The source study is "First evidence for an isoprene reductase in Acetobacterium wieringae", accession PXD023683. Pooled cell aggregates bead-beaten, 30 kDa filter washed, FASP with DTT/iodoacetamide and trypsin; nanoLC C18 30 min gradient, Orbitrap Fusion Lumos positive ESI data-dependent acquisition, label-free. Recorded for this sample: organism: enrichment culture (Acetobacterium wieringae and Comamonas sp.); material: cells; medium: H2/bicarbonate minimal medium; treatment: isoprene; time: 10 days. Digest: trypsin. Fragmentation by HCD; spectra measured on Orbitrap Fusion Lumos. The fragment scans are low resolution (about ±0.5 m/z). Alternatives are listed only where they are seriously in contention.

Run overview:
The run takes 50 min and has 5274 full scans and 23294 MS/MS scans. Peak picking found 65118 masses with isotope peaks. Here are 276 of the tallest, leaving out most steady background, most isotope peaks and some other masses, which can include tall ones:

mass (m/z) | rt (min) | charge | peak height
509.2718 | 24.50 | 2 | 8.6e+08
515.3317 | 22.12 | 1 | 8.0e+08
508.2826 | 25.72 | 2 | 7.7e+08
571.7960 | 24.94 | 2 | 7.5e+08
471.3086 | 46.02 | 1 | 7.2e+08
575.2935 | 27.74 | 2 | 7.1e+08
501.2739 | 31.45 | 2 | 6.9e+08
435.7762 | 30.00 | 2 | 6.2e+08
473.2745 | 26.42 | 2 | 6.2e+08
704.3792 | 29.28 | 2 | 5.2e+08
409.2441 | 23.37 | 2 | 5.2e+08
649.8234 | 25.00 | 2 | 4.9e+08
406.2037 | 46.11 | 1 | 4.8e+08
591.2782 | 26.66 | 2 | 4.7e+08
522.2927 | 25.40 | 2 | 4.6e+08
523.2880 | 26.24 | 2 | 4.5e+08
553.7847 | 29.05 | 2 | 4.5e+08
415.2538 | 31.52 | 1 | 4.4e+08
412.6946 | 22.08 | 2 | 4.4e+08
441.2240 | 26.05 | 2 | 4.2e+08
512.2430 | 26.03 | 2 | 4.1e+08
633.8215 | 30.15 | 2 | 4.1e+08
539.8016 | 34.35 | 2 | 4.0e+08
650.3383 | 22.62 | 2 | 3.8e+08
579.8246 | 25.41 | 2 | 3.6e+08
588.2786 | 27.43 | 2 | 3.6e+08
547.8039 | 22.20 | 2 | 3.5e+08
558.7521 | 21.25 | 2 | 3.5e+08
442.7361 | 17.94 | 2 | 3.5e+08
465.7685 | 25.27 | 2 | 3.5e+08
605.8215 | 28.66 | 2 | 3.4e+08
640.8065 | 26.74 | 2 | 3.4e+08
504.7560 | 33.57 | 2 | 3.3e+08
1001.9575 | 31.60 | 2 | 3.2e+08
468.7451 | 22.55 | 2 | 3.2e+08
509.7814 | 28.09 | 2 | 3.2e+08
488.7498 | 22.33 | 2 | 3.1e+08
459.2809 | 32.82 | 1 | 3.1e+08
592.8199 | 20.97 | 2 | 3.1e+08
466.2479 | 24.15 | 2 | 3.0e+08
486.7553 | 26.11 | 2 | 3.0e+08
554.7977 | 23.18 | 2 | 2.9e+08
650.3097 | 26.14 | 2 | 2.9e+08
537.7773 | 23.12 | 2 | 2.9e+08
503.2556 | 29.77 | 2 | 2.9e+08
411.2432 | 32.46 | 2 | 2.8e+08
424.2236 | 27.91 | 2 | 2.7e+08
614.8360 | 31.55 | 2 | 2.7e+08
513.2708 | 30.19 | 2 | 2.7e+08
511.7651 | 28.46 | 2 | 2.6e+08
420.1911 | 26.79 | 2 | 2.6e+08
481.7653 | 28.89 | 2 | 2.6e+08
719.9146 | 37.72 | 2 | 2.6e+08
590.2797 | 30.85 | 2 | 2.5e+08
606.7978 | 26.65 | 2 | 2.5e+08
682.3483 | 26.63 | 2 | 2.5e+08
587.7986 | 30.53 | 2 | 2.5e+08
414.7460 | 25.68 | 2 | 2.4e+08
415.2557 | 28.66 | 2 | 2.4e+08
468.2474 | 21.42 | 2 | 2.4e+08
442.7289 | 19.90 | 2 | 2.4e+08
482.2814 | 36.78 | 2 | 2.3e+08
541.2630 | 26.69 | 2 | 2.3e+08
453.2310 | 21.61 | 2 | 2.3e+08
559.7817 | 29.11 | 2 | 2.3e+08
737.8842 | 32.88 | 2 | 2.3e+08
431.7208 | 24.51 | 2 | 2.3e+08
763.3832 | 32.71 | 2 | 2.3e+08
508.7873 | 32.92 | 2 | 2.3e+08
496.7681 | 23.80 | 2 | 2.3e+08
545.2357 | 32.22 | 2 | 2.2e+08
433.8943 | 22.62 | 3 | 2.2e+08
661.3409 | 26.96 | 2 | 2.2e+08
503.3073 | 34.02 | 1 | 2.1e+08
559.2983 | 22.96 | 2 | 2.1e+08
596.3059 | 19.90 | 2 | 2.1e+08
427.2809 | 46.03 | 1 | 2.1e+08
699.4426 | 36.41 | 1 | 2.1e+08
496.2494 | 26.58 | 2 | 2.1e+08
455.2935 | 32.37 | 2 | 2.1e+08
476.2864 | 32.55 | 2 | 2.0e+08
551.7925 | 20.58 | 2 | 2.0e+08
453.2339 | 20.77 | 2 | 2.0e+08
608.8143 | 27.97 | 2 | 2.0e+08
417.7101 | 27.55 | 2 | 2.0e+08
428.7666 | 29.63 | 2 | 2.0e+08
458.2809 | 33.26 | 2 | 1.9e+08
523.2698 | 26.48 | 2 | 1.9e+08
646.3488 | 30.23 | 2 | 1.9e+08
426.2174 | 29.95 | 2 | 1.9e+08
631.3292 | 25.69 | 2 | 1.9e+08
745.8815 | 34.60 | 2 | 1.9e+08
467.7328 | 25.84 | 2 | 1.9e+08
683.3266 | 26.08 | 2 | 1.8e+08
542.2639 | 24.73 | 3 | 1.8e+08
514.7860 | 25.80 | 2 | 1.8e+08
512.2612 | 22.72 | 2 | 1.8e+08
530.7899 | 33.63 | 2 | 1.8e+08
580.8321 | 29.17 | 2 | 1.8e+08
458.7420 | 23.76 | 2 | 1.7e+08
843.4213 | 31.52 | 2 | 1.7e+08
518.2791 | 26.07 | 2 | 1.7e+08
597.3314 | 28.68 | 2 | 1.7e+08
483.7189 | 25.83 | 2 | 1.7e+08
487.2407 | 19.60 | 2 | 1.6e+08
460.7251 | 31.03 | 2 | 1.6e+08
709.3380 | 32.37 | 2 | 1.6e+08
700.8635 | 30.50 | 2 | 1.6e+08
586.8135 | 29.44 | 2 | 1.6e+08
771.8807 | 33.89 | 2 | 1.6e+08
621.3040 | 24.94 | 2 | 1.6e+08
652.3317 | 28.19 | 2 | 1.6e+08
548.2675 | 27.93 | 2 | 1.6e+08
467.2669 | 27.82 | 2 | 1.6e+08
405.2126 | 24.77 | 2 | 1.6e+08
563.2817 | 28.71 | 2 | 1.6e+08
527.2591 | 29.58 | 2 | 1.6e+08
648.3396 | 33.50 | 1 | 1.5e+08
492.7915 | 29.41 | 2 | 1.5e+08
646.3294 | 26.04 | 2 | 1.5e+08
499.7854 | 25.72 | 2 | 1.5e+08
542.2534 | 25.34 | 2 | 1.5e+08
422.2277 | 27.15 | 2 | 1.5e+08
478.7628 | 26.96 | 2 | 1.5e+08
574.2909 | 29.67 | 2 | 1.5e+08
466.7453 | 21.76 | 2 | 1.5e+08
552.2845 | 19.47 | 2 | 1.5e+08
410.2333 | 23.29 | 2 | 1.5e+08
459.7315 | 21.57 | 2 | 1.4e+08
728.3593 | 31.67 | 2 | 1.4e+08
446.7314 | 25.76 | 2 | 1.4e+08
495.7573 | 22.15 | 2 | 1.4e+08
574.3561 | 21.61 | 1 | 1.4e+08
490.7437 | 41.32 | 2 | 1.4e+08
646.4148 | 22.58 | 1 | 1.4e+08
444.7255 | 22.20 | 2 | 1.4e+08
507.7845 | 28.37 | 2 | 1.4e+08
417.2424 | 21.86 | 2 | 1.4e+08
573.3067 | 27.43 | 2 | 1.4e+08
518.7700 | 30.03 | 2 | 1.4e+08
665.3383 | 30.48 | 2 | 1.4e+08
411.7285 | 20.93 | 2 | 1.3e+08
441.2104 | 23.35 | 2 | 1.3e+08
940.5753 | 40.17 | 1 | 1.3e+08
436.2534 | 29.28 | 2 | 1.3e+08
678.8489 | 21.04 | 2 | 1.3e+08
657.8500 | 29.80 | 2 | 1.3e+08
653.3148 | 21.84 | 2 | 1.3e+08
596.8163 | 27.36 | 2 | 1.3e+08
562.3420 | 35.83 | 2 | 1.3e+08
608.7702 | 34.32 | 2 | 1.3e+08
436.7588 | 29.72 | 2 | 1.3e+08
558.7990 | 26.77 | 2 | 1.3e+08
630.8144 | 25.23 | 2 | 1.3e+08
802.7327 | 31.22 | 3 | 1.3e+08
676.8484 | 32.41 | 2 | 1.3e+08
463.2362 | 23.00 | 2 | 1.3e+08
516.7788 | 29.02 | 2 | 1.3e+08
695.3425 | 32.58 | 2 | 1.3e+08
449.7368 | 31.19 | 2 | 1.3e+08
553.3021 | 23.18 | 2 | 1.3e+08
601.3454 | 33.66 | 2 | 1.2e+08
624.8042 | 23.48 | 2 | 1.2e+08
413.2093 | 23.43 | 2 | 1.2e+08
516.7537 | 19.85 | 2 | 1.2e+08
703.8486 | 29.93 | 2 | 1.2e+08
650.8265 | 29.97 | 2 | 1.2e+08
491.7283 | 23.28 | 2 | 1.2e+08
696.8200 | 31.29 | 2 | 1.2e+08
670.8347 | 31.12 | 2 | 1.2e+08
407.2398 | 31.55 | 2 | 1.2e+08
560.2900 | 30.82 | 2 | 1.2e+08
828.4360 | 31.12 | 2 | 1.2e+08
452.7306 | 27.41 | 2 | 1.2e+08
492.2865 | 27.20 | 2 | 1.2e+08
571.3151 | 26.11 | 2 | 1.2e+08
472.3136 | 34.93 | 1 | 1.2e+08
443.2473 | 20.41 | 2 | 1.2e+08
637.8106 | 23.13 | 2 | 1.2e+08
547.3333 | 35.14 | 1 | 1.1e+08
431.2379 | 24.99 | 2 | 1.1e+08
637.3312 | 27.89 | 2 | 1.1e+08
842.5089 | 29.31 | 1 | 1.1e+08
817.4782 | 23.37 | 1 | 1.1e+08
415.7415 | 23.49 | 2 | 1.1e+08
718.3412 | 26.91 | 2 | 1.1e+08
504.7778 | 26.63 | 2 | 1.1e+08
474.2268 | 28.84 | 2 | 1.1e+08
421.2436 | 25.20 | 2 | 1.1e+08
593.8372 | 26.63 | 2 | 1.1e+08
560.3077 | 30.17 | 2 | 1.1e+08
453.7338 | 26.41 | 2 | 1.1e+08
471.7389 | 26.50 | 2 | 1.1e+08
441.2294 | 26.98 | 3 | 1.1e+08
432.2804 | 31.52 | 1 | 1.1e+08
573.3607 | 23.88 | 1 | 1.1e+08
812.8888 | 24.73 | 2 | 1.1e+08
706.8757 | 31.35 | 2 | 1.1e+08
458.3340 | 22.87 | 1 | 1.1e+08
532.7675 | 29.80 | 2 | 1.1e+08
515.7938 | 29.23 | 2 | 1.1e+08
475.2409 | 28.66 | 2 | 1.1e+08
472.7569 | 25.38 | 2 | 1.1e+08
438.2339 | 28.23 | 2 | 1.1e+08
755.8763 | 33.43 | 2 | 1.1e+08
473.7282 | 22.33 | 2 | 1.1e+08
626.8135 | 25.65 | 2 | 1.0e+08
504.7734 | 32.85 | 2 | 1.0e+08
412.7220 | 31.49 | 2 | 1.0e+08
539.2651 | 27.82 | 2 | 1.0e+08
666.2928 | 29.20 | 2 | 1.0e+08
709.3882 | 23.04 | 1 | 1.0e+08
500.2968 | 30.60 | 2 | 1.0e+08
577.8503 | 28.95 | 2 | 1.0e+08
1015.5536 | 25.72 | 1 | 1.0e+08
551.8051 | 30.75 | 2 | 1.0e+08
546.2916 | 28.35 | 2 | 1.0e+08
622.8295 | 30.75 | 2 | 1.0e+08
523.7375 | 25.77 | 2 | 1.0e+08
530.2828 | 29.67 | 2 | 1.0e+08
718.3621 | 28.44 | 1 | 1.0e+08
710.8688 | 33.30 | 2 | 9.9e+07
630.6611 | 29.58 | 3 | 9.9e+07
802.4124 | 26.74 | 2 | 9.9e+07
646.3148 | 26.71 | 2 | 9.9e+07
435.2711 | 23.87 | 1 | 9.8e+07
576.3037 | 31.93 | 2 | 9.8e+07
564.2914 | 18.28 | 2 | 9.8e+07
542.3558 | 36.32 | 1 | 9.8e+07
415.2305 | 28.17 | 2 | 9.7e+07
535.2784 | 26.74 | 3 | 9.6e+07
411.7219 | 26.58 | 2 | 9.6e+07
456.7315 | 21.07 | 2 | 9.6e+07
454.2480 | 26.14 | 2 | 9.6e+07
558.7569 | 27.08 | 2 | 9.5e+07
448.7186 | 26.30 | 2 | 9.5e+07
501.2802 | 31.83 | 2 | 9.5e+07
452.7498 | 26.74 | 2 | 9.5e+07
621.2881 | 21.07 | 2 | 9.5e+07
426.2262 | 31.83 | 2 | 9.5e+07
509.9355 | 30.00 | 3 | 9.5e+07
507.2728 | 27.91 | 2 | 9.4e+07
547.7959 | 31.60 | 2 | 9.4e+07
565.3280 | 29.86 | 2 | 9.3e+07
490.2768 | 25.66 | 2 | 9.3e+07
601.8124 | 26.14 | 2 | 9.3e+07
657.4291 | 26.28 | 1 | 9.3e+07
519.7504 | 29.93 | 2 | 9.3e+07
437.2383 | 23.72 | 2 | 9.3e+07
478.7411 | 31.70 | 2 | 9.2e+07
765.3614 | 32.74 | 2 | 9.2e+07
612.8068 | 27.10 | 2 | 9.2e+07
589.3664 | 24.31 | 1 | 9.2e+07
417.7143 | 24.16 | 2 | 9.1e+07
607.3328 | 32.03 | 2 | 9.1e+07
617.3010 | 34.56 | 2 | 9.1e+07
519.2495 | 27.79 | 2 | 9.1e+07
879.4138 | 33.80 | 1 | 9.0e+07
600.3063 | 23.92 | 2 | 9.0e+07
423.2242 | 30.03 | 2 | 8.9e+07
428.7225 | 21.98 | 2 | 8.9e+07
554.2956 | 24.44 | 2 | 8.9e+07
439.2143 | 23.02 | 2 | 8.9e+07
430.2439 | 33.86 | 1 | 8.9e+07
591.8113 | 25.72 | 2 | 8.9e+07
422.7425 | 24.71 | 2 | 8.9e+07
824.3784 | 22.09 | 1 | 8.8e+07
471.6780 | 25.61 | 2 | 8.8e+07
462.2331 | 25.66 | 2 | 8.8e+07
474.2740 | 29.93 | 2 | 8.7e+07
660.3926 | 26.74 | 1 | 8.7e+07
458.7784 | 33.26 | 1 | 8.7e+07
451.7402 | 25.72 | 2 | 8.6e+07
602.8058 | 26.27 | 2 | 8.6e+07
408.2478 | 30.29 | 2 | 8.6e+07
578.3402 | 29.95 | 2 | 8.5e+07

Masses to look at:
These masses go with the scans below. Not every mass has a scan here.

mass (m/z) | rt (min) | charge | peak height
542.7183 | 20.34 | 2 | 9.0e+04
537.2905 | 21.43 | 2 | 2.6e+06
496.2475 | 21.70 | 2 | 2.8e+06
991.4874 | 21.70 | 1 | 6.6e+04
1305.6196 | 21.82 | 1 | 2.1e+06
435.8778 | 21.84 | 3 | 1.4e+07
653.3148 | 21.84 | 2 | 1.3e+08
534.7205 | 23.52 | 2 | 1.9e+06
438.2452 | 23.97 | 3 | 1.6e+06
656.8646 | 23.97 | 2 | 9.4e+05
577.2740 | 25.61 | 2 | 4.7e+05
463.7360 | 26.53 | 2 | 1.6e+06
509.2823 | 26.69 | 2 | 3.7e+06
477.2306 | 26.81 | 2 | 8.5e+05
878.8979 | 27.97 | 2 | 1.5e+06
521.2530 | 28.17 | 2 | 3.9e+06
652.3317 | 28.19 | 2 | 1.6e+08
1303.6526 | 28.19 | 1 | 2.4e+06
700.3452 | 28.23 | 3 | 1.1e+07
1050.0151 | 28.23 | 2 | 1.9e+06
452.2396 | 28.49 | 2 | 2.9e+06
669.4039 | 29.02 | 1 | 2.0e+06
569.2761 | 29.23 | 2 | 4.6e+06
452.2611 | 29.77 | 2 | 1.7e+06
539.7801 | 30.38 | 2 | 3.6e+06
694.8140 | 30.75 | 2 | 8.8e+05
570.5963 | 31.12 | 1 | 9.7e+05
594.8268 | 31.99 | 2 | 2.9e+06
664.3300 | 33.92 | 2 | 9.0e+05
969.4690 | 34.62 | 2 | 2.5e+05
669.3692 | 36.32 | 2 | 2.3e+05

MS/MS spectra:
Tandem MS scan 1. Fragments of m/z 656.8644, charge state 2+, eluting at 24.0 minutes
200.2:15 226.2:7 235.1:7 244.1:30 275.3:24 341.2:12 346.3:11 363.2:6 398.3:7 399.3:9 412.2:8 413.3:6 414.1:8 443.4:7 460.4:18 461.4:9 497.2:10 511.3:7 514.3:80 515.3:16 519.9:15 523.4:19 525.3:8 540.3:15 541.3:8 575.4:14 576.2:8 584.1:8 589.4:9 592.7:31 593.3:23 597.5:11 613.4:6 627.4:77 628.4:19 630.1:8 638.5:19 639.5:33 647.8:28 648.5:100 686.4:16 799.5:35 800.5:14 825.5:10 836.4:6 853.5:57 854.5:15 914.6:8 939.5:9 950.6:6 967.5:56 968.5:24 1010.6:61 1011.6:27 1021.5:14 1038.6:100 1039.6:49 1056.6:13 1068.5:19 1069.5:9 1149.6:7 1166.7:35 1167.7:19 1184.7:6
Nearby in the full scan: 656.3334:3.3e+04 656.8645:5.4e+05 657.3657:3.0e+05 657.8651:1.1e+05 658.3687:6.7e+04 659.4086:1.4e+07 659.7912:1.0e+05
Assignments: y2 +KK at 275.3; y3 +A at 346.3; y4 +N at 460.4; y5 +E at 589.4; y6 +P at 686.4; y7 +L at 799.5; y8 +D at 914.6; b3 +RLE at 399.3; b4 +D at 514.3; b5 +L at 627.4; b7 +PE at 853.5; b8 +N at 967.5; b9 +A at 1038.6; b9 2+ at 519.9; b10 +K at 1166.7; b10 2+ at 584.1; y4-NH3 at 443.4; b4-NH3 at 497.2; b7-NH3 at 836.4; b8-NH3 at 950.6; b9-NH3 at 1021.5; b10-NH3 at 1149.6; parent-H2O 2+ at 647.8; b4 13C at 515.3; b5 13C at 628.4; y7 13C at 800.5; b7 13C at 854.5; b8 13C at 968.5; b9 13C at 1039.6; b10 13C at 1167.7
Likeliest peptide: RLEDLPENAKK (99%)

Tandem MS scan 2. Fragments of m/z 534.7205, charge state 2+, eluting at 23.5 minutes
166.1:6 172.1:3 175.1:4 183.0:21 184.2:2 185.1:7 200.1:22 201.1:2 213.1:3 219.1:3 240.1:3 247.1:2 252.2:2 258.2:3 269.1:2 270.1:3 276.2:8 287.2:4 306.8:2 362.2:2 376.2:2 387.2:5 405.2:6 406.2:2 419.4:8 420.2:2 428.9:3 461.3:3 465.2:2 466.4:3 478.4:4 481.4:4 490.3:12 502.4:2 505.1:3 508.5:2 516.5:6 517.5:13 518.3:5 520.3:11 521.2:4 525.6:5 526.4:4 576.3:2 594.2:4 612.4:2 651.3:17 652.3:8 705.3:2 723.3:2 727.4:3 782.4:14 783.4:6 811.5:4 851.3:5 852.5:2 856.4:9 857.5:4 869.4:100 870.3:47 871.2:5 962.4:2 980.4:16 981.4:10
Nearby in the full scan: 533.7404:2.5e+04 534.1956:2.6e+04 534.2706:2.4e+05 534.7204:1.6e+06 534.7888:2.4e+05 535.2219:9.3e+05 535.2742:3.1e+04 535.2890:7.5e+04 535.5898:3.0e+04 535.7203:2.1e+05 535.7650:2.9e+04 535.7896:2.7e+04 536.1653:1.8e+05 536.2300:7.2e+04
Assignments: y2 +EK at 276.2; y3 +E at 405.2; y4 +D at 520.3; y5 +M at 651.3; y6 +M at 782.4; y7 +S at 869.4; b2 +AQ at 200.1; b3 +S at 287.2; y2-H2O at 258.2; y3-H2O at 387.2; y8-NH3 at 980.4; y8-H2O 2+ at 490.3; b2-NH3 at 183.0; b3-H2O at 269.1; b3-NH3 at 270.1; a2 at 172.1; y3 13C at 406.2; y5 13C at 652.3; y6 13C at 783.4; y7 13C at 870.3; y8-NH3 13C at 981.4
Likeliest peptide: AQSMMDEEK (99%)

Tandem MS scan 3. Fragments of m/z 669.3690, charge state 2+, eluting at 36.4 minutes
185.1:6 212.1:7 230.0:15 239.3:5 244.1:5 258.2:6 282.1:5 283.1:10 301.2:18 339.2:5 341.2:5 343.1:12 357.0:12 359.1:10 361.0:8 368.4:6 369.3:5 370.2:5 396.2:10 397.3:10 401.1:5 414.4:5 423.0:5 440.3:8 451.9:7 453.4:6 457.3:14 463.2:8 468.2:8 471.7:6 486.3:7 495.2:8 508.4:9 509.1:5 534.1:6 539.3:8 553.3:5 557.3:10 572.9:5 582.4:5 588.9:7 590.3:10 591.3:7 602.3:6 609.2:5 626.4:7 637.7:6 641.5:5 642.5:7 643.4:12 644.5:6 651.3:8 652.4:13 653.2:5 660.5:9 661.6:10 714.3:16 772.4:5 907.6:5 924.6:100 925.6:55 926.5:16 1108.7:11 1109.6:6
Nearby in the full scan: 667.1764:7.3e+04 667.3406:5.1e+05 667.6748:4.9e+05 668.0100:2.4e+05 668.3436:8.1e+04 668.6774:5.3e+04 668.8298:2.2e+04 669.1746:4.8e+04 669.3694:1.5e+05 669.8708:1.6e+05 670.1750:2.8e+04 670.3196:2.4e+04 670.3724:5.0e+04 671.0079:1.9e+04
Assignments: y4 at 457.3; y5 +W at 643.4; y6 +A at 714.3; y8 +PL at 924.6; y10 +AI at 1108.7; b2 +QT at 230.0; b3 +A at 301.2; y3-NH3 at 343.1; y4-NH3 at 440.3; y5-NH3 at 626.4; y8-NH3 at 907.6; b2-H2O at 212.1; b3-H2O at 283.1; b4-H2O at 396.2; parent-H2O 2+ at 660.5; y5 13C at 644.5; y8 13C at 925.6; y10 13C at 1109.6
Likeliest peptide: QTAIPLAWPANR (99%)

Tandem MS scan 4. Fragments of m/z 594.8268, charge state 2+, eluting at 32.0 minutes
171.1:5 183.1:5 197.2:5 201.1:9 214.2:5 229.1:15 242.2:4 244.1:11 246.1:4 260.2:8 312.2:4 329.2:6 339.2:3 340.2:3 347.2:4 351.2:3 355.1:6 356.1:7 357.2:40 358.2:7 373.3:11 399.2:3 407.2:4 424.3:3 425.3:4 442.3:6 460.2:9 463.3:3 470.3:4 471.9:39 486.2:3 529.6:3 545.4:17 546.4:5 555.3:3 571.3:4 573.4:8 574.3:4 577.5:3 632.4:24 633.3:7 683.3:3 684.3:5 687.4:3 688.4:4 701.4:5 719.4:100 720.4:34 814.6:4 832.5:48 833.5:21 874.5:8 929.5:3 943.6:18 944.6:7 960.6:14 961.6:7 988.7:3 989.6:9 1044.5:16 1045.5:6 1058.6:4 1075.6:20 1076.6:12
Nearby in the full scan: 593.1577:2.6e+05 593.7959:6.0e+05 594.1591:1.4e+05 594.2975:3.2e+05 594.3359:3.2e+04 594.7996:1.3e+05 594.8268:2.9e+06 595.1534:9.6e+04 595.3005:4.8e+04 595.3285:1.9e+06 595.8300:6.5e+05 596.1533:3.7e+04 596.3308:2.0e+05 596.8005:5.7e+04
Assignments: y2 +IK at 260.2; y3 +L at 373.3; y5 +GD at 545.4; y6 +S at 632.4; y7 +S at 719.4; y8 +L at 832.5; y9 +Q at 960.6; y10 +D at 1075.6; b2 +LD at 229.1; b3 +Q at 357.2; b9 at 929.5; y2-H2O at 242.2; y8-H2O at 814.6; y9-NH3 at 943.6; y9-H2O 2+ at 471.9; y10-NH3 at 1058.6; b3-H2O at 339.2; b7-H2O at 683.3; b7-NH3 at 684.3; a2 at 201.1; a3 at 329.2; a4 at 442.3; b3 13C at 358.2; y5 13C at 546.4; y6 13C at 633.3; y7 13C at 720.4; y8 13C at 833.5; y9-NH3 13C at 944.6; y9 13C at 961.6; y10 13C at 1076.6
Likeliest peptide: LDQLSSGDLIK (99%)

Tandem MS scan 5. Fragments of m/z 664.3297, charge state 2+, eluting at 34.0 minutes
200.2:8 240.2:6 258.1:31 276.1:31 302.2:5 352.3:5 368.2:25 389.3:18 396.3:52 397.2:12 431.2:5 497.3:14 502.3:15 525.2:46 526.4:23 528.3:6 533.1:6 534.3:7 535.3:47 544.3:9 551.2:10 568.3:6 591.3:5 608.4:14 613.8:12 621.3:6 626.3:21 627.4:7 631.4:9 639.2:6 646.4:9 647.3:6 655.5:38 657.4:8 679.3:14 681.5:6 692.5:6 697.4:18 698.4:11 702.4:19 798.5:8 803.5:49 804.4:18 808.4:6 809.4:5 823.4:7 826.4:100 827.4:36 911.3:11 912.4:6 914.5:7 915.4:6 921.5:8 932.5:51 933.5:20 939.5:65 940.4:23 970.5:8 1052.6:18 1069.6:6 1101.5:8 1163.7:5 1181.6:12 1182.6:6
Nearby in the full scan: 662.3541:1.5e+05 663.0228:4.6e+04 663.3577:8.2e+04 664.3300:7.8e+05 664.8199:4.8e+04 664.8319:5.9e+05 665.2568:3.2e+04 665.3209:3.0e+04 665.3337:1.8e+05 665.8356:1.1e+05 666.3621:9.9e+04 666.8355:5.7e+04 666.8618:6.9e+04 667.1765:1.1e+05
Assignments: y2 +EK at 276.1; y3 +L at 389.3; y4 +L at 502.3; y5 +E at 631.4; y6 +A at 702.4; y7 +T at 803.5; y8 +E at 932.5; y9 +H at 1069.6; y9 2+ at 535.3; b3 +[-17.0265]-QFH at 396.3; b4 +E at 525.2; b5 +T at 626.3; b6 +A at 697.4; b7 +E at 826.4; b8 +L at 939.5; b9 +L at 1052.6; b10 +E at 1181.6; b10 2+ at 591.3; y8-H2O at 914.5; b5-H2O at 608.4; b6-H2O at 679.3; b7-H2O at 808.4; b8-H2O at 921.5; a3 at 368.2; a4 at 497.3; parent-H2O 2+ at 655.5; b3 13C at 397.2; b5 13C at 627.4; y7 13C at 804.4; b7 13C at 827.4; y8 13C at 933.5; b8 13C at 940.4; b10 13C at 1182.6
Likeliest peptide: [-17.0265]-QFHETAELLEK (99%)

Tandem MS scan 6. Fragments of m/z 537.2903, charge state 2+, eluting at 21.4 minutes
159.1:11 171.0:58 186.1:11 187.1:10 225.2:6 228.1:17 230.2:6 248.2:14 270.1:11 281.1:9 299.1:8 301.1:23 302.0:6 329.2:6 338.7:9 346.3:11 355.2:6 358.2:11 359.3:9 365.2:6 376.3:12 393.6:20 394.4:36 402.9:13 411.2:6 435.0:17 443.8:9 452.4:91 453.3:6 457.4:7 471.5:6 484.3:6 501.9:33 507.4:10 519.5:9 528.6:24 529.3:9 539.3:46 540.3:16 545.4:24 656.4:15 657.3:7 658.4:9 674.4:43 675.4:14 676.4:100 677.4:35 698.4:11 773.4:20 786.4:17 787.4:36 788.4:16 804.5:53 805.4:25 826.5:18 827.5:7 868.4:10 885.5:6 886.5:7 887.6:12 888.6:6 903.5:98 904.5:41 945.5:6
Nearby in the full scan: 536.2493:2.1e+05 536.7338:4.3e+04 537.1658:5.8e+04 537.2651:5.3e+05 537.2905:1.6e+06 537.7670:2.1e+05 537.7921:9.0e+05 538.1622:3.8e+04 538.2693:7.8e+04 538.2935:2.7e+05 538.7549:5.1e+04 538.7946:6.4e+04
Assignments: y2 +TK at 248.2; y3 +Q at 376.3; y4 +Y at 539.3; y5 +H at 676.4; y5 2+ at 338.7; y6 +Q at 804.5; y6 2+ at 402.9; y7 +V at 903.5; y7 2+ at 452.4; y8 2+ +V at 501.9; b2 +AV at 171.0; b6 at 698.4; b7 +Q at 826.5; y2-H2O at 230.2; y3-H2O at 358.2; y5-H2O at 658.4; y6-H2O at 786.4; y6-NH3 at 787.4; y7-H2O at 885.5; y7-NH3 at 886.5; a5 at 507.4; b3 or y4 2+ at 270.1; parent-H2O 2+ at 528.6; y4 13C at 540.3; y5 13C at 677.4; y6-NH3 13C at 788.4; y6 13C at 805.4; b7 13C at 827.5; y7 13C at 904.5
Likeliest peptide: AVVQHYQTK (99%)

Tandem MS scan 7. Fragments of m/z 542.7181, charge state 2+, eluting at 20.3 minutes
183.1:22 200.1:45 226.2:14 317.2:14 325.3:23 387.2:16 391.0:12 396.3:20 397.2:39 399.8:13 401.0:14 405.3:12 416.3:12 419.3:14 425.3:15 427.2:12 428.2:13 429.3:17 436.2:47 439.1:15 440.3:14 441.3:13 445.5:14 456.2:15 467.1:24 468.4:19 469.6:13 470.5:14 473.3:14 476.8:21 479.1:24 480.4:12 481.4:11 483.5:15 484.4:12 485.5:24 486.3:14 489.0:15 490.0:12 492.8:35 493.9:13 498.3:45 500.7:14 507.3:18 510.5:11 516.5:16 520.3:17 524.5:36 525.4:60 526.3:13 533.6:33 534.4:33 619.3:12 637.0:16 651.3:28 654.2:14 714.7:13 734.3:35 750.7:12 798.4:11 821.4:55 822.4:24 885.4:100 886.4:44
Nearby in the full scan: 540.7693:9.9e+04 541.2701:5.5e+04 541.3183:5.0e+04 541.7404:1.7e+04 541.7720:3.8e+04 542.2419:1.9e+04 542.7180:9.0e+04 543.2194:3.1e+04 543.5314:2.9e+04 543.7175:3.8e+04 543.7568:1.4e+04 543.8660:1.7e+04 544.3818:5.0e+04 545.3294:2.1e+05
Against scan 2, this peptide measures about 16.00 Da heavier. The peaks in common include that scan's b2, y3, y4 and y5. Shifted by that mass: scan 2's y6 to 798.4, y7 to 885.4.
Assignments: y3 +EEK at 405.3; y4 +D at 520.3; y5 +M at 651.3; y6 +M[+15.9949] at 798.4; y6 2+ at 399.8; y7 +S at 885.4; y8 2+ +Q at 507.3; b2 +AQ at 200.1; y3-H2O at 387.2; b2-NH3 at 183.1; parent-H2O 2+ at 533.6; y7 13C at 886.4
Likeliest peptide: AQSM[+15.9949]MDEEK (95%)

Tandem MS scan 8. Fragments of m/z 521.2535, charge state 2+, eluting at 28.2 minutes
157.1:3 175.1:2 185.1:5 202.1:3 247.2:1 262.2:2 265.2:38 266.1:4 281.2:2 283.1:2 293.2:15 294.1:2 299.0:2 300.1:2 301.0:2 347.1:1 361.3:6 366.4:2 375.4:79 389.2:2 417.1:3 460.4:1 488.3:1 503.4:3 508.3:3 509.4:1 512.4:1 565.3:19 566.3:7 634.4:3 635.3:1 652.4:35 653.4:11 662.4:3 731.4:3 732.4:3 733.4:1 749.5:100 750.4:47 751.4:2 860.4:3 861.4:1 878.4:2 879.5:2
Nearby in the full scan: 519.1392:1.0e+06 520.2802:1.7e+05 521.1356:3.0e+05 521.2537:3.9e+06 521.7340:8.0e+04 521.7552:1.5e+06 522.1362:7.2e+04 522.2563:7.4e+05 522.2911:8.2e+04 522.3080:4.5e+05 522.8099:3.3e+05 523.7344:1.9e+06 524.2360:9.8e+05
Assignments: y1 +R at 175.1; y2 +S at 262.2; y3 +V at 361.3; y4 +F at 508.3; y5 +G at 565.3; y6 +S at 652.4; y7 +P at 749.5; y7 2+ at 375.4; y8 +E at 878.4; b2 +YE at 293.2; y1-H2O at 157.1; y6-H2O at 634.4; y7-H2O at 731.4; y7-NH3 at 732.4; y8-H2O at 860.4; a2 at 265.2; y4 13C at 509.4; y5 13C at 566.3; y6 13C at 653.4; y7-NH3 13C at 733.4; y7 13C at 750.4; y8 13C at 879.5
Likeliest peptide: YEPSGFVSR (99%)

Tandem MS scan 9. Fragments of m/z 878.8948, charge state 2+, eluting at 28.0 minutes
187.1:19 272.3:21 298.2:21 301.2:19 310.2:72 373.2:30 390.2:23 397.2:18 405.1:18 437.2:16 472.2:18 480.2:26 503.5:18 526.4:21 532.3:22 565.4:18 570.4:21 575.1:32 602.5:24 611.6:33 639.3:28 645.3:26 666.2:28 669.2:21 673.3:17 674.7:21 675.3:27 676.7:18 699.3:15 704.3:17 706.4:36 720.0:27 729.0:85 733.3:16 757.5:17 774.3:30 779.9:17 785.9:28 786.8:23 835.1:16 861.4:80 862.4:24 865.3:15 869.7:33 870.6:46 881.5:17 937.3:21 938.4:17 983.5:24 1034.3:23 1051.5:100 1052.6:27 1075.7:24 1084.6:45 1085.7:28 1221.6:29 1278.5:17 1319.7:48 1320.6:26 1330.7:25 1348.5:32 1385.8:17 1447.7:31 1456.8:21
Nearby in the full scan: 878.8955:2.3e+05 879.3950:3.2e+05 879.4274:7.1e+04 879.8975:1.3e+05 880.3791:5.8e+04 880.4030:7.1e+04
Assignments: y2 +YK at 310.2; y4 +AV at 480.2; y6 +PE at 706.4; y8 +YN at 983.5; y9 +T at 1084.6; y10 +H at 1221.6; y10 2+ at 611.6; y12 2+ +EY at 757.5; y13 2+ +G at 785.9; b2 +AD at 187.1; b4 +GE at 373.2; b6 +YH at 673.3; b7 +T at 774.3; b8 +Y at 937.3; b9 +N at 1051.5; b9 2+ at 526.4; b10 2+ +P at 575.1; b11 2+ +E at 639.3; b12 +A at 1348.5; b13 +V at 1447.7; b12-H2O at 1330.7; a6 at 645.3; parent-H2O 2+ at 869.7; b9 13C at 1052.6; y9 13C at 1085.7
Likeliest peptide: ADGEYHTYNPEAVYK (99%)

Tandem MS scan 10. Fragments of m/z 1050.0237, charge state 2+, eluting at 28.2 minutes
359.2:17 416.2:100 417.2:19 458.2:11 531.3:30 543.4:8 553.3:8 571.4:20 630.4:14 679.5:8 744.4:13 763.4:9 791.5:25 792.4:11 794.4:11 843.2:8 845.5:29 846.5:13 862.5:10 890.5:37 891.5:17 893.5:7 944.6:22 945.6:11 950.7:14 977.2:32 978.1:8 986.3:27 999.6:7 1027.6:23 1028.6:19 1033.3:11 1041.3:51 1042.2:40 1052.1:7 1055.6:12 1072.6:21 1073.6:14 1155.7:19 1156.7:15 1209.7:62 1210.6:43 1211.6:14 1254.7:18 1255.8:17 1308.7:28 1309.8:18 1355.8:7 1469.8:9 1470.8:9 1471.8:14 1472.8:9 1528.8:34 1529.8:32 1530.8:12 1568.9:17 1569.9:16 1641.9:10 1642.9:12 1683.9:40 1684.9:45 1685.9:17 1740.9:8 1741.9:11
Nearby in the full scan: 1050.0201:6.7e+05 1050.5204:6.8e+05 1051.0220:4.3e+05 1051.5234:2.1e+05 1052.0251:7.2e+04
Assignments: y3 +PDK at 359.2; y4 +G at 416.2; y5 +D at 531.3; y6 +V at 630.4; y7 +N at 744.4; y8 +T at 845.5; y9 +V at 944.6; y10 +Q at 1072.6; y11 +H at 1209.7; y12 +V at 1308.7; y13 +Y at 1471.8; y14 +G at 1528.8; y15 +L at 1641.9; y17 2+ +EE at 950.7; y18 2+ +A at 986.3; b4 at 458.2; b5 +L at 571.4; b7 +GY at 791.5; b8 +V at 890.5; b9 +H at 1027.6; b10 +Q at 1155.7; b11 +V at 1254.7; b12 +T at 1355.8; b13 +N at 1469.8; b14 +V at 1568.9; b15 +D at 1683.9; b16 +G at 1740.9; y10-NH3 at 1055.6; b5-H2O at 553.3; a5 at 543.4; a7 at 763.4; a8 at 862.5; a9 at 999.6; b18 2+ or y18-H2O 2+ at 977.2; parent-H2O 2+ at 1041.3; y4 13C at 417.2; b7 13C at 792.4; y8 13C at 846.5; b8 13C at 891.5; y9 13C at 945.6; b9 13C at 1028.6; y10 13C at 1073.6; b10 13C at 1156.7; y11 13C at 1210.6; b11 13C at 1255.8; y12 13C at 1309.8; b13 13C at 1470.8; y13 13C at 1472.8; y14 13C at 1529.8; b14 13C at 1569.9; y15 13C at 1642.9; b15 13C at 1684.9
Likeliest peptide: KAEELGYVHQVTNVDGPDK (99%)

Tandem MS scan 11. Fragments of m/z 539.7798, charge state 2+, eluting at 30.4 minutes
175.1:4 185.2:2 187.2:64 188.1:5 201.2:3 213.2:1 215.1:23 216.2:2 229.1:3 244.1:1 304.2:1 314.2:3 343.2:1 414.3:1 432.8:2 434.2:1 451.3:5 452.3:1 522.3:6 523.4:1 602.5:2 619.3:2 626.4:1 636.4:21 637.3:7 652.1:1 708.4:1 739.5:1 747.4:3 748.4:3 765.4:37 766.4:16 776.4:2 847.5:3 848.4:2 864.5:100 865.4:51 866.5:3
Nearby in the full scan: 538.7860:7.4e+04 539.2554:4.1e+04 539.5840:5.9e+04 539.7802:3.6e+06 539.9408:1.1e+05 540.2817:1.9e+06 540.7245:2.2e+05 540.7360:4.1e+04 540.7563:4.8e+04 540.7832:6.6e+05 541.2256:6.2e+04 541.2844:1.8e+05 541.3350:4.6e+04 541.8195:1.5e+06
Assignments: y1 +R at 175.1; y3 +FE at 451.3; y4 +A at 522.3; y5 +N at 636.4; y6 +E at 765.4; y7 +V at 864.5; b2 +TI at 215.1; b3 +V at 314.2; y6-H2O at 747.4; y6-NH3 at 748.4; y7-NH3 at 847.5; a2 at 187.2; y3 13C at 452.3; y4 13C at 523.4; y5 13C at 637.3; y6 13C at 766.4; y7-NH3 13C at 848.4; y7 13C at 865.4
Likeliest peptide: TIVENAFER (99%)

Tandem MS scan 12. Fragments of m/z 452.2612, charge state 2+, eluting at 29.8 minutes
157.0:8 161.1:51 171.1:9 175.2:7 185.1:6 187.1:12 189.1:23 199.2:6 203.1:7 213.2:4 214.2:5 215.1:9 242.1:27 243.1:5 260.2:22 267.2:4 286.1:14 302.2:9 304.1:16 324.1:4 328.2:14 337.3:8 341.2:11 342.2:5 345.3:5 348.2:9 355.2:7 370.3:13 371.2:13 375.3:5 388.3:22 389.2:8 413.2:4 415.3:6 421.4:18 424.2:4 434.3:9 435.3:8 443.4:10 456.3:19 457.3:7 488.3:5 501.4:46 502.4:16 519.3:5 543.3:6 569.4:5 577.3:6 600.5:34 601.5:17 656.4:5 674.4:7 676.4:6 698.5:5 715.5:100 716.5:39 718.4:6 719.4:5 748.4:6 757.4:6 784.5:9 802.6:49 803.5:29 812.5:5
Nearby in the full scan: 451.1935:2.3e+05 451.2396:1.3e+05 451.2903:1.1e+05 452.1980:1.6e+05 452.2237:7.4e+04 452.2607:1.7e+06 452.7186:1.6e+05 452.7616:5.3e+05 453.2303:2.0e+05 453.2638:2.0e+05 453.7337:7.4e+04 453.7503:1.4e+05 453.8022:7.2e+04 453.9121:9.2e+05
Assignments: y2 +IK at 260.2; y3 +Q at 388.3; y4 +L at 501.4; y5 +V at 600.5; y6 +D at 715.5; y7 +S at 802.6; b2 +TS at 189.1; b3 +D at 304.1; b7 at 757.4; y2-H2O at 242.1; y3-H2O at 370.3; y3-NH3 at 371.2; y6-NH3 at 698.5; y7-H2O at 784.5; b2-H2O at 171.1; b3-H2O at 286.1; a2 at 161.1; a4 at 375.3; a5 at 488.3; parent-H2O 2+ at 443.4; y3 13C at 389.2; y4 13C at 502.4; y5 13C at 601.5; y6 13C at 716.5; y7 13C at 803.5
Likeliest peptide: TSDVLQIK (99%)

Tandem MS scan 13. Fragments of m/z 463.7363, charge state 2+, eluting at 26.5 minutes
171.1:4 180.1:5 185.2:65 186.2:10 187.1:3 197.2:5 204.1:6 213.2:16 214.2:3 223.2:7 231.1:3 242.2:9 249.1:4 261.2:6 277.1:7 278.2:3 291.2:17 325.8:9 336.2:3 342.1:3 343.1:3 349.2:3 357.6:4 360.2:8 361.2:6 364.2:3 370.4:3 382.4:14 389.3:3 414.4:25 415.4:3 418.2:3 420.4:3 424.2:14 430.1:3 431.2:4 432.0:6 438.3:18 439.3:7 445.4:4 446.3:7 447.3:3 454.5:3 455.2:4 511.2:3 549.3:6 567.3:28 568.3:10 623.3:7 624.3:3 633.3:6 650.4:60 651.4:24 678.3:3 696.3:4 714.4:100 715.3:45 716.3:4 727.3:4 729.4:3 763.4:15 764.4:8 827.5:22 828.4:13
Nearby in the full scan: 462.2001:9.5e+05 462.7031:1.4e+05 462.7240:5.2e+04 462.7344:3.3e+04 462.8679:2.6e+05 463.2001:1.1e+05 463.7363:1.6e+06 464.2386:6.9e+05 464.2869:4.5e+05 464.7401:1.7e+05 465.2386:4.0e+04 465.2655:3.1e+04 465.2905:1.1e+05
Assignments: y2 +GK at 204.1; y3 +S at 291.2; y4 +F at 438.3; y5 +E at 567.3; y6 +M[+15.9949] at 714.4; y7 +I at 827.5; y7 2+ at 414.4; b2 +VI at 213.2; b3 +M[+15.9949] at 360.2; y5-H2O at 549.3; y6-H2O at 696.3; b3-H2O at 342.1; a2 at 185.2; y4 13C at 439.3; y5 13C at 568.3; y6 13C at 715.3; y7 13C at 828.4
Likeliest peptide: VIM[+15.9949]EFSGK (99%)

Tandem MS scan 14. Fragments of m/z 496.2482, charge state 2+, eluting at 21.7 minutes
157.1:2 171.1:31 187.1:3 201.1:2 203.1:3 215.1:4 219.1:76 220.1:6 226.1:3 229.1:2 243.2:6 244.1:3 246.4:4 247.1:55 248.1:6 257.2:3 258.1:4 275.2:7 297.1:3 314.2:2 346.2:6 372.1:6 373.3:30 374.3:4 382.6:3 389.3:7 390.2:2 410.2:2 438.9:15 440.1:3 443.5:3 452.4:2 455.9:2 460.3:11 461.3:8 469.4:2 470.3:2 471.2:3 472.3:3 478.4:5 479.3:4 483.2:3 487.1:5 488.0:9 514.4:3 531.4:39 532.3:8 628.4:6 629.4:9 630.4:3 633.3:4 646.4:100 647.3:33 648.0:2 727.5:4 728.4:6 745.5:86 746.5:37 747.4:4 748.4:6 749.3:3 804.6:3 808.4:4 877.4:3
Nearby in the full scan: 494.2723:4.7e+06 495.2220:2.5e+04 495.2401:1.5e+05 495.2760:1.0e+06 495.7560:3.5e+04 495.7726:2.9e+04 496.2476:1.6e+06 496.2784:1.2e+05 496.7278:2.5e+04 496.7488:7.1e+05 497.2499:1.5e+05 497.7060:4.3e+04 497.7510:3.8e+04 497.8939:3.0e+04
Assignments: y2 +KK at 275.2; y3 +N at 389.3; y4 +A at 460.3; y5 +A at 531.4; y6 +D at 646.4; y7 +V at 745.5; y7 2+ at 373.3; y8 2+ +M at 438.9; b2 +DM at 247.1; b3 +V at 346.2; y2-H2O at 257.2; y6-H2O at 628.4; y6-NH3 at 629.4; y7-H2O at 727.5; y7-NH3 at 728.4; b2-H2O at 229.1; a2 at 219.1; y3 13C at 390.2; y6-NH3 13C at 630.4; y6 13C at 647.3; y7 13C at 746.5
Likeliest peptide: DMVDAANKK (99%)

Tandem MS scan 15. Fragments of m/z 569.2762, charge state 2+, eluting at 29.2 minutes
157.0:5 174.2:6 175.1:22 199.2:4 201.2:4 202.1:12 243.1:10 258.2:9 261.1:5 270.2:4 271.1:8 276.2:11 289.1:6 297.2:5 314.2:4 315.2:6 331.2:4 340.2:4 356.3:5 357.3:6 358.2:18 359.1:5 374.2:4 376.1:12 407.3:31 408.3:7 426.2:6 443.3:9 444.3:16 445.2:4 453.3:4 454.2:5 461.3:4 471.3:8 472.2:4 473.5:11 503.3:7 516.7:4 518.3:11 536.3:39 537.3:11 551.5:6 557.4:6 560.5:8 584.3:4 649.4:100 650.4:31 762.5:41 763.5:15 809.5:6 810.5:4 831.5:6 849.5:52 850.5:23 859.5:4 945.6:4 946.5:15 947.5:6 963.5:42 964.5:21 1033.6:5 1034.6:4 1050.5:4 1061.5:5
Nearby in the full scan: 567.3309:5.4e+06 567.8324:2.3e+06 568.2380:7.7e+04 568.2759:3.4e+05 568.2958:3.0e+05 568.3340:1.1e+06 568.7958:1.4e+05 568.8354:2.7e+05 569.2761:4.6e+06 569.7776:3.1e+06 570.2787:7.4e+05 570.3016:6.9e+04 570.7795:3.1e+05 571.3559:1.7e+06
Assignments: y2 +EK at 276.2; y3 +M at 407.3; y4 +E at 536.3; y5 +I at 649.4; y6 +I at 762.5; y7 +S at 849.5; y8 +N at 963.5; y9 +S at 1050.5; b2 +SS at 175.1; b3 +N at 289.1; b4 +S at 376.1; y2-H2O at 258.2; y4-H2O at 518.3; y7-H2O at 831.5; y8-H2O at 945.6; y8-NH3 at 946.5; y8-H2O 2+ at 473.5; y9-NH3 at 1033.6; b2-H2O at 157.0; b3-H2O at 271.1; b4-H2O at 358.2; b5-H2O at 471.3; b6-H2O at 584.3; a3 at 261.1; a5 at 461.3; parent-H2O 2+ at 560.5; y3 13C at 408.3; y4 13C at 537.3; y5 13C at 650.4; y6 13C at 763.5; y7 13C at 850.5; y8-NH3 13C at 947.5; y8 13C at 964.5
Likeliest peptide: SSNSIIEMEK (99%)

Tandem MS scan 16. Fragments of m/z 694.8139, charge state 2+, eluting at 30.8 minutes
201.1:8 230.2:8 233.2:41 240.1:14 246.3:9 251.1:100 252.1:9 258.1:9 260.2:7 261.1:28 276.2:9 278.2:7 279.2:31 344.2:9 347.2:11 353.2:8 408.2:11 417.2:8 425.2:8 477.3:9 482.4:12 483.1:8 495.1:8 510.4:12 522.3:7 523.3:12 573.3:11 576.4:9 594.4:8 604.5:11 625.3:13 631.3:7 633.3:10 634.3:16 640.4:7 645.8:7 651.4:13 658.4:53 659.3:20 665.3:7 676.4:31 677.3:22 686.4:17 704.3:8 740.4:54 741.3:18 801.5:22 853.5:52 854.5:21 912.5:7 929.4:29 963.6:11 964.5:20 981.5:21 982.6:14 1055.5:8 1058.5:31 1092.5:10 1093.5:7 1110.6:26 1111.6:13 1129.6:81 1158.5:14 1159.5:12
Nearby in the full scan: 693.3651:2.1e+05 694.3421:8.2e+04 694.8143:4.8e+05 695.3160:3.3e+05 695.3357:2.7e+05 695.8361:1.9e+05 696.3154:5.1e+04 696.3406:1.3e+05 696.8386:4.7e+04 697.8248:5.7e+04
Assignments: y2 +VK at 246.3; y3 +T at 347.2; y4 +Y at 510.4; y5 +D at 625.3; y6 +D at 740.4; y7 +I at 853.5; y8 +Q at 981.5; y9 +E at 1110.6; b2 +DY at 279.2; b3 +E at 408.2; y8-NH3 at 964.5; y9-H2O at 1092.5; b2-H2O at 261.1; b5-H2O at 631.3; a2 at 251.1; y6 13C at 741.3; y7 13C at 854.5; y8 13C at 982.6; y9 13C at 1111.6
Likeliest peptide: DYEQIDDYTVK (99%)

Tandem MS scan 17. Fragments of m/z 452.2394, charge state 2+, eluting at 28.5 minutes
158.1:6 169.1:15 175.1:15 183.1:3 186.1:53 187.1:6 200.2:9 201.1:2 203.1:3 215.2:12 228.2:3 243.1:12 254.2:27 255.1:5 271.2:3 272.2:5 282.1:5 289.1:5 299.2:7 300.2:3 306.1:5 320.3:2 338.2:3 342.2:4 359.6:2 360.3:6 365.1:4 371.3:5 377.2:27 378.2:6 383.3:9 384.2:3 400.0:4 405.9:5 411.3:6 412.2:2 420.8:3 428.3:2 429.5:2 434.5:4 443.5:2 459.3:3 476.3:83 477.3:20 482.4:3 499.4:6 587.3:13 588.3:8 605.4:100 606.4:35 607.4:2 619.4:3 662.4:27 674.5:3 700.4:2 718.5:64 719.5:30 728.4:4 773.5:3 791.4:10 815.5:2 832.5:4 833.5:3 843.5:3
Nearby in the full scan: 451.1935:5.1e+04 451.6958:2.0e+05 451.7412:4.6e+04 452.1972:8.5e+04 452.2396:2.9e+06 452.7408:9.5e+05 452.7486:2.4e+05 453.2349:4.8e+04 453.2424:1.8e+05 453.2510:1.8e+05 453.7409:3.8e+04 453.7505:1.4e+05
Assignments: y1 +R at 175.1; y2 +M at 306.1; y3 +A at 377.2; y4 +V at 476.3; y5 +E at 605.4; y6 +I at 718.5; y7 +N at 832.5; b2 +AN at 186.1; b3 +I at 299.2; b4 +E at 428.3; y2-NH3 at 289.1; y4-NH3 at 459.3; y5-H2O at 587.3; y6-H2O at 700.4; y7-NH3 at 815.5; b2-NH3 at 169.1; b3-NH3 at 282.1; b4-NH3 at 411.3; a3 at 271.2; a5 at 499.4; y3 13C at 378.2; y4 13C at 477.3; y5 13C at 606.4; y6 13C at 719.5
Likeliest peptide: ANIEVAMR (99%)

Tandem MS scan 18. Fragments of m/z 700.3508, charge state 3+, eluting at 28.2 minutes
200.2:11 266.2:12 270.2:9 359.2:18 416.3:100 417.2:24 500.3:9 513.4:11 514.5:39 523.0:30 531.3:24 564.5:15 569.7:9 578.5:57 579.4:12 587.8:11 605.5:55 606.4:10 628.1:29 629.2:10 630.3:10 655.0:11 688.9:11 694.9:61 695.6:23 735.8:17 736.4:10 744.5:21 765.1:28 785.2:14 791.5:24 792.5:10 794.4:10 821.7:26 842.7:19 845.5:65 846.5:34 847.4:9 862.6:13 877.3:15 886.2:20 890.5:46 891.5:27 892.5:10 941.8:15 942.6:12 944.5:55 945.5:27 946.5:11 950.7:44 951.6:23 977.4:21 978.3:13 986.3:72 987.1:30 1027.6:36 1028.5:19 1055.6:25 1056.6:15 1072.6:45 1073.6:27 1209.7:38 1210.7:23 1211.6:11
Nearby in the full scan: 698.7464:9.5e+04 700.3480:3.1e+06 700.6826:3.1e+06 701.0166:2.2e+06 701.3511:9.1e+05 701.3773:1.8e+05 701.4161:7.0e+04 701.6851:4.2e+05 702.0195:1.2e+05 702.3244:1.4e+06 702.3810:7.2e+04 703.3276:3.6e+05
The same neutral mass as scan 10, in a different charge state and at about the same time. The peaks in common include scan 10's y6, y7, y8, y9, y10, y11, y17 2+ and y18 2+.
Assignments: y3 +PDK at 359.2; y4 +G at 416.3; y5 +D at 531.3; y5 2+ at 266.2; y6 +V at 630.3; y7 +N at 744.5; y8 +T at 845.5; y9 +V at 944.5; y10 +Q at 1072.6; y11 +H at 1209.7; y11 2+ at 605.5; y12 2+ +V at 655.0; y13 2+ +Y at 736.4; y14 2+ +G at 765.1; y15 2+ +L at 821.7; y16 2+ +E at 886.2; y17 2+ +E at 950.7; y18 2+ +A at 986.3; b2 +KA at 200.2; b7 at 791.5; b8 +V at 890.5; b9 +H at 1027.6; b9 2+ at 514.5; b10 2+ +Q at 578.5; b11 2+ +V at 628.1; b14 2+ +TNV at 785.2; b15 2+ +D at 842.7; y10-NH3 at 1055.6; y4 13C at 417.2; b7 13C at 792.5; y8 13C at 846.5; b8 13C at 891.5; y9 13C at 945.5; b9 13C at 1028.5; y10-NH3 13C at 1056.6; y10 13C at 1073.6; y11 13C at 1210.7
Likeliest peptide: KAEELGYVHQVTNVDGPDK (99%)

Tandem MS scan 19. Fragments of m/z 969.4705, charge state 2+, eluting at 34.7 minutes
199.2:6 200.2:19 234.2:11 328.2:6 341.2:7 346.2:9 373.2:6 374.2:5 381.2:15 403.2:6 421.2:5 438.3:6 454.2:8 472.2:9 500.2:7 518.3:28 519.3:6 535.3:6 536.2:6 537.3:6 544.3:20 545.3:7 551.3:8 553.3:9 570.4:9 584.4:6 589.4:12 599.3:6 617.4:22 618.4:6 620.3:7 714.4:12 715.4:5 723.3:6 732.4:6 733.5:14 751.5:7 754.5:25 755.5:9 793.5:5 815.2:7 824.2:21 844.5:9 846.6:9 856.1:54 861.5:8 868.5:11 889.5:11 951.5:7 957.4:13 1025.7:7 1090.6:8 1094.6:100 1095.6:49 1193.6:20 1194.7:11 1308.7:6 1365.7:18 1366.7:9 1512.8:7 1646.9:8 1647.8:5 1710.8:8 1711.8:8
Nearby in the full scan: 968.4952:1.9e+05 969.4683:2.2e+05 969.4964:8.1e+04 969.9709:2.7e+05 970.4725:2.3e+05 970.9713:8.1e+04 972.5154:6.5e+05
Assignments: y2 +SK at 234.2; y3 +F at 381.2; y4 +Y at 544.3; y6 +PI at 754.5; y7 +N at 868.5; y9 +PE at 1094.6; y10 +V at 1193.6; y11 +D at 1308.7; y12 +G at 1365.7; y13 +M[+15.9949] at 1512.8; y15 +PT at 1710.8; y15 2+ at 856.1; b8 at 844.5; a2 at 200.2; y6 13C at 755.5; y9 13C at 1095.6; y10 13C at 1194.7; y12 13C at 1366.7; y15 13C at 1711.8
Likeliest peptide: NIPTM[+15.9949]GDVPENPIYFSK (99%)

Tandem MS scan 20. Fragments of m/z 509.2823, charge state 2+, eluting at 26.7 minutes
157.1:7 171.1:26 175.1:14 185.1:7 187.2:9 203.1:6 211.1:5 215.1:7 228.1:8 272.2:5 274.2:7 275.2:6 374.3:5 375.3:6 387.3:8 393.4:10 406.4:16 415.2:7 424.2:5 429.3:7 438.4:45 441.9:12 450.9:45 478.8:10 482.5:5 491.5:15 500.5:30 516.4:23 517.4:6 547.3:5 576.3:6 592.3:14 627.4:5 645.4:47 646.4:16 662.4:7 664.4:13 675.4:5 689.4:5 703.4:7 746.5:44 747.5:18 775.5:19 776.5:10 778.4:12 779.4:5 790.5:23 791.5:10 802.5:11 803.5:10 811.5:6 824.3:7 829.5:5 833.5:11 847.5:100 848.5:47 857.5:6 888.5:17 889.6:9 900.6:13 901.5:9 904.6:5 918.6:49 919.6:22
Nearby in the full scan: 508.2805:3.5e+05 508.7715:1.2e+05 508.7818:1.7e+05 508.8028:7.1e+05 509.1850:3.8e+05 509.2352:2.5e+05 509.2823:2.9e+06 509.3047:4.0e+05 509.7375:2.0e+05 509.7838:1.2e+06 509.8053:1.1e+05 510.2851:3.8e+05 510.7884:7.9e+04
Assignments: y1 +R at 175.1; y2 +V at 274.2; y3 +I at 387.3; y4 +E at 516.4; y5 +E at 645.4; y6 +T at 746.5; y7 +T at 847.5; y8 +A at 918.6; b2 +VA at 171.1; b3 +T at 272.2; y1-H2O at 157.1; y5-H2O at 627.4; y7-H2O at 829.5; y8-H2O at 900.6; y8-H2O 2+ at 450.9; parent-H2O 2+ at 500.5; y4 13C at 517.4; y5 13C at 646.4; y6 13C at 747.5; y7 13C at 848.5; y8 13C at 919.6
Likeliest peptide: VATTEEIVR (99%)

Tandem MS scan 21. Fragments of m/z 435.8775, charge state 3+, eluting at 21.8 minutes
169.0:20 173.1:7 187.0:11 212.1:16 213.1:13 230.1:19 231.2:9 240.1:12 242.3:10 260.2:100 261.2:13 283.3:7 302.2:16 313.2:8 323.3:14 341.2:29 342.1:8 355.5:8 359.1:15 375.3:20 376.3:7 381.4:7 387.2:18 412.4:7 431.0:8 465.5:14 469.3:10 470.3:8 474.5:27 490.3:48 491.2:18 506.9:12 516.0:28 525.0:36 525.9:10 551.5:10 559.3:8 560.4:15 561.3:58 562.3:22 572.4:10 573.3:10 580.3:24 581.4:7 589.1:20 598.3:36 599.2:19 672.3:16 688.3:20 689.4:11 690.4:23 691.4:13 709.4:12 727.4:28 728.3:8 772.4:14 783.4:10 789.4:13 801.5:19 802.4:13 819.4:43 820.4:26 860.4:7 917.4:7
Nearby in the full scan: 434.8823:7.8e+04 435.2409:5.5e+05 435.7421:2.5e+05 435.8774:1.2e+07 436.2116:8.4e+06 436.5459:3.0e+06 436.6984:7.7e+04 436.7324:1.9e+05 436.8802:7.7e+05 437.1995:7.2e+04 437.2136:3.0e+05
Assignments: y2 +IK at 260.2; y3 +D at 375.3; y4 +D at 490.3; y5 +A at 561.3; y6 +E at 690.4; y7 +E at 819.4; y8 2+ +K at 474.5; y9 2+ +T at 525.0; y10 2+ +A at 560.4; y11 2+ +G at 589.1; b4 at 359.1; b11 2+ at 580.3; y2-H2O at 242.3; b3-H2O at 240.1; b4-H2O at 341.2; b5-H2O at 469.3; b6-H2O at 598.3; b7-H2O at 727.4; a3 at 230.1; y3 13C at 376.3; y4 13C at 491.2; y5 13C at 562.3; b6-H2O 13C at 599.2; y6 13C at 691.4; y7 13C at 820.4
Likeliest peptide: EGATKEEADDIK (99%)

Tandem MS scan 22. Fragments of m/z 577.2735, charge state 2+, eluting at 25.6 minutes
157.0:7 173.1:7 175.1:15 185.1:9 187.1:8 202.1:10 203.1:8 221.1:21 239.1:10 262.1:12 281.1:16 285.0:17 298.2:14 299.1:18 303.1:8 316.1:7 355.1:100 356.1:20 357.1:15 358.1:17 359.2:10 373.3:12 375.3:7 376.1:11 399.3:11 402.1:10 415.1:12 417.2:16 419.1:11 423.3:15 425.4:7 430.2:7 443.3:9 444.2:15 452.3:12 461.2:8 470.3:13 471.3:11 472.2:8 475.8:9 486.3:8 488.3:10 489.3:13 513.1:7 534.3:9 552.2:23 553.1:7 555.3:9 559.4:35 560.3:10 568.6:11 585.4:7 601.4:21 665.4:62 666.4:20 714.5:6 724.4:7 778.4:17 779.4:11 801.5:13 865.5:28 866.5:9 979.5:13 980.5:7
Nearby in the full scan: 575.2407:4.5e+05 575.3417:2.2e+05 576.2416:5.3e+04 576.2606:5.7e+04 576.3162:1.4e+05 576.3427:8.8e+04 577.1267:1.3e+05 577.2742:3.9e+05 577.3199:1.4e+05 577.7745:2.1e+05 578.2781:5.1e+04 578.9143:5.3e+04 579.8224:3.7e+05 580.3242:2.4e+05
Against scan 15, this peptide measures about 15.99 Da heavier. The peaks in common include that scan's b2 and b4. Shifted by that mass: that scan's y3 to 423.3, y4 to 552.2, y5 to 665.4, y6 to 778.4, y7 to 865.5.
Assignments: y3 +M[+15.9949]EK at 423.3; y4 +E at 552.2; y5 +I at 665.4; y6 +I at 778.4; y7 +S at 865.5; y8 +N at 979.5; b2 +SS at 175.1; b4 +NS at 376.1; b5 +I at 489.3; b2-H2O at 157.0; b4-H2O at 358.1; b6-NH3 at 585.4; b7-NH3 at 714.5; a5 at 461.2; y4-H2O or y9 2+ at 534.3; parent-H2O 2+ at 568.6; y4 13C at 553.1; y5 13C at 666.4; y6 13C at 779.4; y7 13C at 866.5; y8 13C at 980.5
Likeliest peptide: SSNSIIEM[+15.9949]EK (99%)

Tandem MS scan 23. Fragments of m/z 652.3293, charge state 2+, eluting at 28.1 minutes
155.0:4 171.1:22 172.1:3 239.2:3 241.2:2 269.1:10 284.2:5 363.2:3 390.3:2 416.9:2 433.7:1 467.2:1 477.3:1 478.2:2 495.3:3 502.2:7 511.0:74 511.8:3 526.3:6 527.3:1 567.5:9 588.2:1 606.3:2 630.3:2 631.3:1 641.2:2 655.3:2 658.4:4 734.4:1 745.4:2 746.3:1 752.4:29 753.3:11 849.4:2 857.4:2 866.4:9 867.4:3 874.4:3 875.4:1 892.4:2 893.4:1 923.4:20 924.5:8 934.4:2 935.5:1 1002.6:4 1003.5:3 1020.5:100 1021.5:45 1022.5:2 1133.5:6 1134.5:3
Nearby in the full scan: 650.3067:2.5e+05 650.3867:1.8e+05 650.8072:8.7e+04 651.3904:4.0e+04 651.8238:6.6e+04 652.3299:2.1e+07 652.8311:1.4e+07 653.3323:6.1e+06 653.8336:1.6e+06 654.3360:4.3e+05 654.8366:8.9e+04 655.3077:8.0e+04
Assignments: y4 at 526.3; y5 +E at 655.3; y6 +P at 752.4; y7 +N at 866.4; y8 +G at 923.4; y9 +P at 1020.5; y9 2+ at 511.0; y10 +I at 1133.5; y10 2+ at 567.5; b2 +AV at 171.1; b3 +I at 284.2; y9-H2O at 1002.6; y4 13C at 527.3; y6 13C at 753.3; y7 13C at 867.4; y9 13C at 1021.5; y10 13C at 1134.5
Likeliest peptide: AVIPGNPEYSEK (99%)

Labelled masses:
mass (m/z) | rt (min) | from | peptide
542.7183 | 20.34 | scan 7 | AQSM[+15.9949]MDEEK
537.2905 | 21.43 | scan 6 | AVVQHYQTK
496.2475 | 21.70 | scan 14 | DMVDAANKK
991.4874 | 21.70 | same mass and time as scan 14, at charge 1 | DMVDAANKK
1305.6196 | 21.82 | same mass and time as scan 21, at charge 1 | EGATKEEADDIK
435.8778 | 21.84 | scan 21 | EGATKEEADDIK
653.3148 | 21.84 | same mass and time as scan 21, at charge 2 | EGATKEEADDIK
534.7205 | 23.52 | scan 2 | AQSMMDEEK
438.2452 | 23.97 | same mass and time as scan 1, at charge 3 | RLEDLPENAKK
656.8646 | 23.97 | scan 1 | RLEDLPENAKK
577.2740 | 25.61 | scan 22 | SSNSIIEM[+15.9949]EK
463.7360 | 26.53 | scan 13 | VIM[+15.9949]EFSGK
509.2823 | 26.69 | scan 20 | VATTEEIVR
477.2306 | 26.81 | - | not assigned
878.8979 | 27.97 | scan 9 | ADGEYHTYNPEAVYK
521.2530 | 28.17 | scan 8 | YEPSGFVSR
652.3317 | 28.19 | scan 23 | AVIPGNPEYSEK
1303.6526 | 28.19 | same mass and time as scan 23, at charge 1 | AVIPGNPEYSEK
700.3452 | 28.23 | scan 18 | KAEELGYVHQVTNVDGPDK
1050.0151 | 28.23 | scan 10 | KAEELGYVHQVTNVDGPDK
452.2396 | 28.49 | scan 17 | ANIEVAMR
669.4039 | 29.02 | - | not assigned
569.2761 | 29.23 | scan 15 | SSNSIIEMEK
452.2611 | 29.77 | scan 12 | TSDVLQIK
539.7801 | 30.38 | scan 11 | TIVENAFER
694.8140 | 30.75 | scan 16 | DYEQIDDYTVK
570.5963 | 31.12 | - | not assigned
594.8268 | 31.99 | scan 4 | LDQLSSGDLIK
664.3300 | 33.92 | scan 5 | [-17.0265]-QFHETAELLEK
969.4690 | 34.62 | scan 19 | NIPTM[+15.9949]GDVPENPIYFSK
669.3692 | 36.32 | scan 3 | QTAIPLAWPANR